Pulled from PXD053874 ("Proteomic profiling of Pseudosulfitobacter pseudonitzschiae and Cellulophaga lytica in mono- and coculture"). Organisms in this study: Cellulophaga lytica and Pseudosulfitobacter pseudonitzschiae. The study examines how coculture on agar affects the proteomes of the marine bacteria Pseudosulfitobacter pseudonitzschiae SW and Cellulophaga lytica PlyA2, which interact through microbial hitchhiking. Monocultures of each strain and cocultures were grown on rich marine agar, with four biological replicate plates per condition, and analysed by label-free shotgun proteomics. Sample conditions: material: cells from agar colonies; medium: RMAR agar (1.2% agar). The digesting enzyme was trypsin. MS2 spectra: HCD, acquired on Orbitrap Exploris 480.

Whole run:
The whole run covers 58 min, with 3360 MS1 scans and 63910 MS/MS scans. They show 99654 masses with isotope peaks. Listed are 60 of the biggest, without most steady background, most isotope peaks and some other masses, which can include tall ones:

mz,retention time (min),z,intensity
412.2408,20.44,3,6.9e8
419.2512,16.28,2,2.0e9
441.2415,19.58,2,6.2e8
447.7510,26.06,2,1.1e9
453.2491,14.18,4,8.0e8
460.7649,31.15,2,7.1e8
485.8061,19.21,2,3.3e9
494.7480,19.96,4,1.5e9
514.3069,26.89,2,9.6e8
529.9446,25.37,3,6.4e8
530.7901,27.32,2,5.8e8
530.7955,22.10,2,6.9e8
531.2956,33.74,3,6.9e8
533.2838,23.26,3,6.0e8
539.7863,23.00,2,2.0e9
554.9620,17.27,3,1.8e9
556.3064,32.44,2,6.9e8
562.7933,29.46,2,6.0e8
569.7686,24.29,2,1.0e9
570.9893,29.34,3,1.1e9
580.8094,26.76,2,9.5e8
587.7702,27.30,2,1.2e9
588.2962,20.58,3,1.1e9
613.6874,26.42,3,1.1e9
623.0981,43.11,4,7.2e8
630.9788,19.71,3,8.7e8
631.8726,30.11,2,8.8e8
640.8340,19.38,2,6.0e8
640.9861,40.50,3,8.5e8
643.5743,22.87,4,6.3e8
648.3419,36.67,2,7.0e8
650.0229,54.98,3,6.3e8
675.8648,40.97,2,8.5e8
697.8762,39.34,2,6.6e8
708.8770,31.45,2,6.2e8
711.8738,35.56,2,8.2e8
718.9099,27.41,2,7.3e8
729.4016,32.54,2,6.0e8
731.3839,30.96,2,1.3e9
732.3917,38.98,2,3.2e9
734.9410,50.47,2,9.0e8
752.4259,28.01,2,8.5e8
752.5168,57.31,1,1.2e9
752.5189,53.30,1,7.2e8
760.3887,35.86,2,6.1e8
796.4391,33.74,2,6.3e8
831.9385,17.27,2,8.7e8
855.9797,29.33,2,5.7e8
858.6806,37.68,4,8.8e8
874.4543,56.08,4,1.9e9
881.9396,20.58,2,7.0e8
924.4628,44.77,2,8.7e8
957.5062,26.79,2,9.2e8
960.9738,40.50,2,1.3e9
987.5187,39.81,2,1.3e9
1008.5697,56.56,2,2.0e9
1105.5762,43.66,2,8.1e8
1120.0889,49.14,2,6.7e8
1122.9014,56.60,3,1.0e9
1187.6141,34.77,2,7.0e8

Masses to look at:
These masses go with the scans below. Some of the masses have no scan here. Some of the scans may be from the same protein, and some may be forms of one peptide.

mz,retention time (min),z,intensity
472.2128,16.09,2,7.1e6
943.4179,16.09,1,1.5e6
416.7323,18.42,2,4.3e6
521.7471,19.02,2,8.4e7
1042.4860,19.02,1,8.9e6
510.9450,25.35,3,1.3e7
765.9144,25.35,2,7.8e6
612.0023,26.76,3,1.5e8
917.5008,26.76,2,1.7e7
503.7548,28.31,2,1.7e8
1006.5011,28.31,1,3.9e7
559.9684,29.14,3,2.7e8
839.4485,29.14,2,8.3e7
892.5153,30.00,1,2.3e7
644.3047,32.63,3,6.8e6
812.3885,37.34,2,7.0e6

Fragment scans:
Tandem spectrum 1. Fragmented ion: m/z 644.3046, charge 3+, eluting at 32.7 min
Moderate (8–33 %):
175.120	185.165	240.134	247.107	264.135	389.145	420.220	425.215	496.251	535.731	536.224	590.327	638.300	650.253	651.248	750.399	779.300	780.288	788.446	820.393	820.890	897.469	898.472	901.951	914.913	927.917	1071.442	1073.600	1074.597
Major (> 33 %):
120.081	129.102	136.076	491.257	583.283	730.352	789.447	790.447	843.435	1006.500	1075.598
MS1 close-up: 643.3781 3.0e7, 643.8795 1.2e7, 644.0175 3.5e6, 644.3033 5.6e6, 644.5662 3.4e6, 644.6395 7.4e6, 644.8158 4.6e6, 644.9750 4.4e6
Ion assignments: immonium F = 120.081; immonium Y = 136.076; y1+ = 175.120; a2+ = 264.135; b3-NH3+ = 389.145; y3+ = 425.215; y4+ = 496.251; b8-H2O++ = 535.731; y5+ = 583.283; precursor-H2O+++ = 638.300; b5-H2O+ = 650.253; y6+ = 730.352; b6-H2O+ = 779.300; b6-NH3+ = 780.288; y13++ = 820.393; y13++ 13C = 820.890; y7+ = 843.435; y8+ = 1006.500; b8-NH3+ = 1071.442
Proposed peptides:
* QYNFDEKYLFSASYR (firm)
Source protein: TonB-dependent receptor plug (Celly_2491, F0RI27)

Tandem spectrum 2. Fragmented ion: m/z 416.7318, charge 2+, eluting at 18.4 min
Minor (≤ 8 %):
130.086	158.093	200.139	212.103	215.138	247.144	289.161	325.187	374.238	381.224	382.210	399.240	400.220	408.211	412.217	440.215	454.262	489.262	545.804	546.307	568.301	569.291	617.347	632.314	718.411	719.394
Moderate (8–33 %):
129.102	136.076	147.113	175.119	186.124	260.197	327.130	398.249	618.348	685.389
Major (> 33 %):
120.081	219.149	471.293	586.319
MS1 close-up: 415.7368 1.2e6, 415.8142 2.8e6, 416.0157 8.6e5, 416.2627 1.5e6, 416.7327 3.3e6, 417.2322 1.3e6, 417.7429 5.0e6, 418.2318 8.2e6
Ion assignments: immonium F = 120.081; y1-H2O+ = 129.102; y1-NH3+ = 130.086; y1+ = 147.113; internal-PN = 212.103; a2+ = 219.149; b2+ = 247.144; y2+ = 260.197; internal-PNI = 325.187; internal-DPN = 327.130; y3+ = 374.238; internal-DPNI = 440.215; y4-NH3+ = 454.262; y4+ = 471.293; y5-NH3+ = 569.291; y5+ = 586.319; y6+ = 685.389
Proposed peptides:
* FVDPNIK (firm)
Source protein: TonB-dependent receptor plug (Celly_2491, F0RI27)

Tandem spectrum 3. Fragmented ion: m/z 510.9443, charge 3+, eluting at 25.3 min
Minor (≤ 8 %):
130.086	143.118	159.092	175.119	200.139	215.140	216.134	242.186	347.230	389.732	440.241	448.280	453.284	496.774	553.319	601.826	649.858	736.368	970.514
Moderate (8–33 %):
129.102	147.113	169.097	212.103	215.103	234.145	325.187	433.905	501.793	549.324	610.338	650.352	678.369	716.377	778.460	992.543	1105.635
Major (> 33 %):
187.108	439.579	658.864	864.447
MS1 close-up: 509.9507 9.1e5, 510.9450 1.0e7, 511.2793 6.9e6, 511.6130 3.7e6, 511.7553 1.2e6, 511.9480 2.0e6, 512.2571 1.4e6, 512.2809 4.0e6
Ion assignments: y1-H2O+ = 129.102; y1-NH3+ = 130.086; y1+ = 147.113; immonium W = 159.092; a2+ = 187.108; internal-PN = 212.103; b2+ = 215.103; internal-TI = 215.140; y2-H2O+ = 216.134; y2+ = 234.145; internal-IK = 242.186; b6-H2O++ = 325.187; y3+ = 347.230; y11+++ = 439.579; y4+ = 448.280; internal-PNIK = 453.284; y8++ = 496.774; y5+ = 549.324; y9++ = 553.319; y10-NH3++ = 601.826; y10++ = 610.338; y11-H2O++ = 649.858; b6-NH3+ = 650.352; y11++ = 658.864; y6+ = 678.369; y12++ = 716.377; y7+ = 864.447; y8+ = 992.543; y9+ = 1105.635
Proposed peptides:
* VDPNIKWETTISK (firm)
Source protein: TonB-dependent receptor plug (Celly_2491, F0RI27)

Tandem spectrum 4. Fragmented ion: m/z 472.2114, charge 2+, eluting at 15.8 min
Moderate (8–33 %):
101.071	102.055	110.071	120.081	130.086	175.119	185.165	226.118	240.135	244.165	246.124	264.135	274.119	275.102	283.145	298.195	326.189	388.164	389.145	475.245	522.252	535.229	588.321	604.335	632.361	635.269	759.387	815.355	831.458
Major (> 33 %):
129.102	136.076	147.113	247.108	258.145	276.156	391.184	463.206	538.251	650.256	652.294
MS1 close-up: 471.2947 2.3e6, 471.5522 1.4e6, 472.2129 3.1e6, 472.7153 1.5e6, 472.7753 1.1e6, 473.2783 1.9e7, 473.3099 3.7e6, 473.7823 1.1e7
Ion assignments: a1+ = 101.071; immonium E = 102.055; immonium F = 120.081; y1-H2O+ = 129.102; y1-NH3+ = 130.086; immonium Y = 136.076; y1+ = 147.113; y2-H2O+ = 258.145; a2+ = 264.135; b2-H2O+ = 274.119; b2-NH3+ = 275.102; y2+ = 276.156; b3-H2O+ = 388.164; b3-NH3+ = 389.145; y3+ = 391.184; precursor-H2O++ = 463.206; b4-H2O+ = 535.229; y4+ = 538.251; y5-NH3+ = 635.269; b5-H2O+ = 650.256; y5+ = 652.294; y6+ = 815.355
Proposed peptides:
* QYNFDEK (firm)
Source protein: TonB-dependent receptor plug (Celly_2491, F0RI27)

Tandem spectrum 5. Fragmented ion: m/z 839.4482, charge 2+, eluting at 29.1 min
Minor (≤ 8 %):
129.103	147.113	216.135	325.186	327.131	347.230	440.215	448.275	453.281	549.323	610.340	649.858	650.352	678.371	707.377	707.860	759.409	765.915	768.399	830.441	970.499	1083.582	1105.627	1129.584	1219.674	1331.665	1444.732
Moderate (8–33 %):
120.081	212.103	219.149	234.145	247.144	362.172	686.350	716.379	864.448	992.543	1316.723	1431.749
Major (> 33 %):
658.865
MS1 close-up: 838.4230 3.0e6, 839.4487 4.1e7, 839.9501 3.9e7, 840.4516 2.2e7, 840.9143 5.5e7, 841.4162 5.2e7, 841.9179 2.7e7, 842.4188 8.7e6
Compared with scan 3, the neutral mass is about 147.07 Da heavier. Shared peaks include scan 3's y5+, y6+, y7+, y8+, y9+, y10++, y11++ and y12++. Moved by the same mass: that scan's b2+ to 362.172 (b3+ here).
Ion assignments: immonium F = 120.081; y1-H2O+ = 129.103; y1+ = 147.113; internal-PN = 212.103; y2-H2O+ = 216.135; a2+ = 219.149; y2+ = 234.145; b2+ = 247.144; internal-PNI = 325.186; internal-DPN = 327.131; y3+ = 347.230; b3+ = 362.172; internal-DPNI = 440.215; y4+ = 448.275; internal-PNIK = 453.281; y5+ = 549.323; y10++ = 610.340; y11-H2O++ = 649.858; y11-NH3++ = 650.352; y11++ = 658.865; y6+ = 678.371; b6+ = 686.350; y12-H2O++ = 707.377; y12-NH3++ = 707.860; y12++ = 716.379; y13++ = 765.915; precursor-H2O++ = 830.441; y7+ = 864.448; y8+ = 992.543; y9+ = 1105.627; y10+ = 1219.674; y11+ = 1316.723; b11+ = 1331.665; y12+ = 1431.749
Proposed peptides:
* FVDPNIKWETTISK (firm)
Source protein: TonB-dependent receptor plug (Celly_2491, F0RI27)

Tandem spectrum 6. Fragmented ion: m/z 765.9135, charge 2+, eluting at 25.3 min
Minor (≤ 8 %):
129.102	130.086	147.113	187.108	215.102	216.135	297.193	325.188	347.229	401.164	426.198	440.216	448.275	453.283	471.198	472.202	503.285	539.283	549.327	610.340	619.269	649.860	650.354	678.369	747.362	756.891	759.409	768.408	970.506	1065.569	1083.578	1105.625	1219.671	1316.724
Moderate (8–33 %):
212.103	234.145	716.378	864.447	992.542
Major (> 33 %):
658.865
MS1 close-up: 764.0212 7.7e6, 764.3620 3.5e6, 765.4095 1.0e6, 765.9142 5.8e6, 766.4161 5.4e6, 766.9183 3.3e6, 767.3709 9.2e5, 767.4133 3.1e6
Same neutral mass as scan 3, at another charge and at about the same time. The peaks in common include scan 3's y5+, y6+, y7+, y8+, y9+, y10++, y11++ and y12++.
Ion assignments: y1-H2O+ = 129.102; y1-NH3+ = 130.086; y1+ = 147.113; a2+ = 187.108; internal-PN = 212.103; b2+ = 215.102; y2-H2O+ = 216.135; y2+ = 234.145; b6-H2O++ = 325.188; y3+ = 347.229; b4+ = 426.198; internal-DPNI = 440.216; y4+ = 448.275; internal-PNIK = 453.283; b5+ = 539.283; y5+ = 549.327; y10++ = 610.340; y11-H2O++ = 649.860; b6-NH3+ = 650.354; y11++ = 658.865; y6+ = 678.369; y12++ = 716.378; internal-PNIKWE = 768.408; y7+ = 864.447; y8+ = 992.542; y9+ = 1105.625; y10+ = 1219.671; y11+ = 1316.724
Proposed peptides:
* VDPNIKWETTISK (firm)
Source protein: TonB-dependent receptor plug (Celly_2491, F0RI27)

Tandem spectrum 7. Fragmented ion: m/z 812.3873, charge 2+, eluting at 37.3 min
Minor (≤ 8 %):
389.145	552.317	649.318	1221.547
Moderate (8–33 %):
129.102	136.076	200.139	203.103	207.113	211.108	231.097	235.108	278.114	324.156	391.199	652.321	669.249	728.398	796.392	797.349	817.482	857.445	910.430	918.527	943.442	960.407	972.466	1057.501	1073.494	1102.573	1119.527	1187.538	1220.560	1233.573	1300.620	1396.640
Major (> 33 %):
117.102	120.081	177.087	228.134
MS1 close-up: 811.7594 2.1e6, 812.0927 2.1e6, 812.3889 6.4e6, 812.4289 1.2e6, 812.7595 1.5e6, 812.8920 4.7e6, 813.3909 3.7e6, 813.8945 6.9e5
Ion assignments: immonium F = 120.081; immonium Y = 136.076; y2+ = 177.087; a2+ = 200.139; internal-FS-CO = 207.113; b2-NH3+ = 211.108; b2+ = 228.134; internal-FS = 235.108; internal-YN = 278.114; y3+ = 324.156; b3+ = 391.199; internal-KYLF = 552.317; y6+ = 728.398; y7+ = 857.445; y8+ = 972.466; y9+ = 1119.527; b9+ = 1187.538; y10+ = 1233.573; b10+ = 1300.620; y11+ = 1396.640
Proposed peptides:
* VQYNFDEKYLFSA (firm)
Source protein: TonB-dependent receptor plug (Celly_2491, F0RI27)

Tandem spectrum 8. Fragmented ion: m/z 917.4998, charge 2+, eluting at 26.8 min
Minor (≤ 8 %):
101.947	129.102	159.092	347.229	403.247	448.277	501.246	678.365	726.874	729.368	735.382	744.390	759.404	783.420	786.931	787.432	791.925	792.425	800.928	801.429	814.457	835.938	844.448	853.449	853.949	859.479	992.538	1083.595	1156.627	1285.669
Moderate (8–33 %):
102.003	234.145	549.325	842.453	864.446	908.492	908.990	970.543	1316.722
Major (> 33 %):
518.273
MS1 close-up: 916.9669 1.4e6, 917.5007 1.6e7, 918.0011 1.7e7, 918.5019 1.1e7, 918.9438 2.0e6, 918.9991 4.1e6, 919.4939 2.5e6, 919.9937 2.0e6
Against scan 5, this peptide measures about 156.10 Da heavier. Recurring here: that scan's y2+, y3+, y4+, y5+, y6+, y7+, y8+ and y11+. Shifted by that mass: scan 5's b2+ to 403.247 (b3+ here), b3+ to 518.273 (b4+ here), b6+ to 842.453 (b7+ here).
Ion assignments: y1-H2O+ = 129.102; immonium W = 159.092; y2+ = 234.145; y3+ = 347.229; b3+ = 403.247; y4+ = 448.277; b4-NH3+ = 501.246; b4+ = 518.273; y5+ = 549.325; y6+ = 678.365; b6+ = 729.368; b12-H2O++ = 735.382; b12++ = 744.390; b13-H2O++ = 791.925; b13-H2O++ 13C = 792.425; b13++ = 800.928; b13++ 13C = 801.429; a7+ = 814.457; b14-NH3++ = 835.938; b7+ = 842.453; b14++ = 844.448; y7+ = 864.446; precursor-H2O++ = 908.492; precursor-NH3++ = 908.990; b8+ = 970.543; y8+ = 992.538; b9+ = 1156.627; b10+ = 1285.669; y11+ = 1316.722
Proposed peptides:
* RFVDPNIKWETTISK (firm)
Source protein: TonB-dependent receptor plug (Celly_2491, F0RI27)

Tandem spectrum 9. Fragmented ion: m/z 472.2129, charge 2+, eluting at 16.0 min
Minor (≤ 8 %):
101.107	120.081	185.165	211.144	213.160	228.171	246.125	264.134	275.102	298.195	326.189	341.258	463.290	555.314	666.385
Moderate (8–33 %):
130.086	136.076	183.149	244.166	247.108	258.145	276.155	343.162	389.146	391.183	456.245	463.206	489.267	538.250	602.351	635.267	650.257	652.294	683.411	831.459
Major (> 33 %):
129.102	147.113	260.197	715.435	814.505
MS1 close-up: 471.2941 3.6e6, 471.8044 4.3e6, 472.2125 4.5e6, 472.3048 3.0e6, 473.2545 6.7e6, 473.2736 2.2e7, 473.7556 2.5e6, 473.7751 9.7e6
The same precursor as scan 4 and at about the same time. The peaks in common include scan 4's y1+, y2+, y3+, y4+ and y5+.
Ion assignments: immonium K = 101.107; immonium F = 120.081; y1-H2O+ = 129.102; y1-NH3+ = 130.086; immonium Y = 136.076; y1+ = 147.113; y2-H2O+ = 258.145; a2+ = 264.134; b2-NH3+ = 275.102; y2+ = 276.155; b3-NH3+ = 389.146; y3+ = 391.183; precursor-H2O++ = 463.206; y4+ = 538.250; y5-NH3+ = 635.267; b5-H2O+ = 650.257; y5+ = 652.294
Proposed peptides:
* QYNFDEK (firm)
Source protein: TonB-dependent receptor plug (Celly_2491, F0RI27)

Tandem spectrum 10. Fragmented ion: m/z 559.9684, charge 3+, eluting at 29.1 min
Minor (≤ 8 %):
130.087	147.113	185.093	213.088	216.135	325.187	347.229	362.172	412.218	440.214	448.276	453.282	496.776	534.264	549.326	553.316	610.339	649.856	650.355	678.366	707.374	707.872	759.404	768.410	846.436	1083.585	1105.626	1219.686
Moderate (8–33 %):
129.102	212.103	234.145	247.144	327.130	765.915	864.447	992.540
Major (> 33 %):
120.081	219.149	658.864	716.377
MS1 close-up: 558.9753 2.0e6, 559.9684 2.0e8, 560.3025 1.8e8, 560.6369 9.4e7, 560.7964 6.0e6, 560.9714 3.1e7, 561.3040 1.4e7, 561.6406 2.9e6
The same neutral mass as scan 5, in a different charge state and at about the same time. Recurring here: scan 5's y6+, y7+, y8+, y9+, y10++, y11++, y12++ and y13++.
Ion assignments: immonium F = 120.081; y1-H2O+ = 129.102; y1-NH3+ = 130.087; y1+ = 147.113; internal-DP-CO = 185.093; internal-PN = 212.103; internal-DP = 213.088; y2-H2O+ = 216.135; a2+ = 219.149; y2+ = 234.145; b2+ = 247.144; internal-PNI = 325.187; internal-DPN = 327.130; y3+ = 347.229; b3+ = 362.172; internal-DPNI = 440.214; y4+ = 448.276; internal-PNIK = 453.282; y8++ = 496.776; y5+ = 549.326; y9++ = 553.316; y10++ = 610.339; y11-H2O++ = 649.856; y11-NH3++ = 650.355; y11++ = 658.864; y6+ = 678.366; y12-H2O++ = 707.374; y12++ = 716.377; y13++ = 765.915; internal-PNIKWE = 768.410; y7-H2O+ = 846.436; y7+ = 864.447; y8+ = 992.540; y9+ = 1105.626
Proposed peptides:
* FVDPNIKWETTISK (firm)
Source protein: TonB-dependent receptor plug (Celly_2491, F0RI27)

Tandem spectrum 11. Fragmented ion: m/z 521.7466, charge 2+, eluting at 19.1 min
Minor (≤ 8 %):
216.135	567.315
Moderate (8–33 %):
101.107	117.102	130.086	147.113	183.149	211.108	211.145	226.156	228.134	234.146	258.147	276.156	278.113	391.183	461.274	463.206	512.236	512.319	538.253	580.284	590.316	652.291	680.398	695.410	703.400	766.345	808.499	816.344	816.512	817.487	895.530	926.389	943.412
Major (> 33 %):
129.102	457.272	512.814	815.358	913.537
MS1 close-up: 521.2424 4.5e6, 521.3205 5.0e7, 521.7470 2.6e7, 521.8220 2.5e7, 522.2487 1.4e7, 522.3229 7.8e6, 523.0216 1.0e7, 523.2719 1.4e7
Against scan 9, the neutral mass is about 99.07 Da heavier. Shared peaks include that scan's y1+, y2+, y3+, y4+ and y5+.
Ion assignments: immonium K = 101.107; y1-H2O+ = 129.102; y1-NH3+ = 130.086; y1+ = 147.113; b2-NH3+ = 211.108; b2+ = 228.134; y2-H2O+ = 258.147; y2+ = 276.156; y3+ = 391.183; y7-H2O++ = 463.206; y4+ = 538.253; y5+ = 652.291; y6+ = 815.358; y7-NH3+ = 926.389; y7+ = 943.412
Proposed peptides:
* VQYNFDEK (firm)
Source protein: TonB-dependent receptor plug (Celly_2491, F0RI27)
Apparently also in the isolation window: KPLLENLSK (2+), giving b2+ = 226.156; y2+ = 234.146; y4+ = 461.274; y5+ = 590.316; b6+ = 695.410; y6+ = 703.400; b7+ = 808.499; b8+ = 895.530; y8+ = 913.537

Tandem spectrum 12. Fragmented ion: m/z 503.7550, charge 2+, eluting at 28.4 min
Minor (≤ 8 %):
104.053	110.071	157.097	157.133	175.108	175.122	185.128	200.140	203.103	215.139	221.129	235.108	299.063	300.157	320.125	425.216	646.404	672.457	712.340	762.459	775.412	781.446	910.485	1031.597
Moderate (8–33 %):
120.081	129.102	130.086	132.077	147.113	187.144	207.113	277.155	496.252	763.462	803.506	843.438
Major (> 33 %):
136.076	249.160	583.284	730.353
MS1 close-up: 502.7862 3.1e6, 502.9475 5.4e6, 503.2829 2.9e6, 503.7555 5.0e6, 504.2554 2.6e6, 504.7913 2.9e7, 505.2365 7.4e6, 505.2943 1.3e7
Relative to scan 1, the neutral mass is about 924.40 Da lighter. The peaks in common include that scan's y1+, y3+, y4+, y5+, y6+ and y7+.
Ion assignments: immonium F = 120.081; immonium Y = 136.076; y1+ = 175.122; internal-FS-CO = 207.113; internal-FS = 235.108; a2+ = 249.160; b2+ = 277.155; y3+ = 425.216; y4+ = 496.252; y5+ = 583.284; y6-H2O+ = 712.340; y6+ = 730.353; y7+ = 843.438
Proposed peptides:
* YLFSASYR (firm)
Source protein: TonB-dependent receptor plug (Celly_2491, F0RI27)

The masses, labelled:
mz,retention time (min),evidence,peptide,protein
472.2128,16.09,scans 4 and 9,QYNFDEK,TonB-dependent receptor plug (F0RI27)
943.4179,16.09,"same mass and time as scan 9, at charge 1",QYNFDEK,TonB-dependent receptor plug (F0RI27)
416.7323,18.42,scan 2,FVDPNIK,TonB-dependent receptor plug (F0RI27)
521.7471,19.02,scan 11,VQYNFDEK,TonB-dependent receptor plug (F0RI27)
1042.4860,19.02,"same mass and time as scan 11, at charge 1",VQYNFDEK,TonB-dependent receptor plug (F0RI27)
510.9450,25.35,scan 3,VDPNIKWETTISK,TonB-dependent receptor plug (F0RI27)
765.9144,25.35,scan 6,VDPNIKWETTISK,TonB-dependent receptor plug (F0RI27)
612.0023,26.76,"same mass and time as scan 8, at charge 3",RFVDPNIKWETTISK,TonB-dependent receptor plug (F0RI27)
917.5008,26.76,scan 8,RFVDPNIKWETTISK,TonB-dependent receptor plug (F0RI27)
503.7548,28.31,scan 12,YLFSASYR,TonB-dependent receptor plug (F0RI27)
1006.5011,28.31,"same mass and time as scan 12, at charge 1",YLFSASYR,TonB-dependent receptor plug (F0RI27)
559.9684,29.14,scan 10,FVDPNIKWETTISK,TonB-dependent receptor plug (F0RI27)
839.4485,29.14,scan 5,FVDPNIKWETTISK,TonB-dependent receptor plug (F0RI27)
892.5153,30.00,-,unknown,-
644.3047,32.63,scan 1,QYNFDEKYLFSASYR,TonB-dependent receptor plug (F0RI27)
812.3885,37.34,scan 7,VQYNFDEKYLFSA,TonB-dependent receptor plug (F0RI27)

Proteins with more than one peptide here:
- Scans 1, 2, 3, 4, 5, 6, 7, 8, 9, 10, 11 and 12: 9 peptides of TonB-dependent receptor plug (Celly_2491, F0RI27). These scans cover residues 571-586 and 671-685 of its 1027 residues.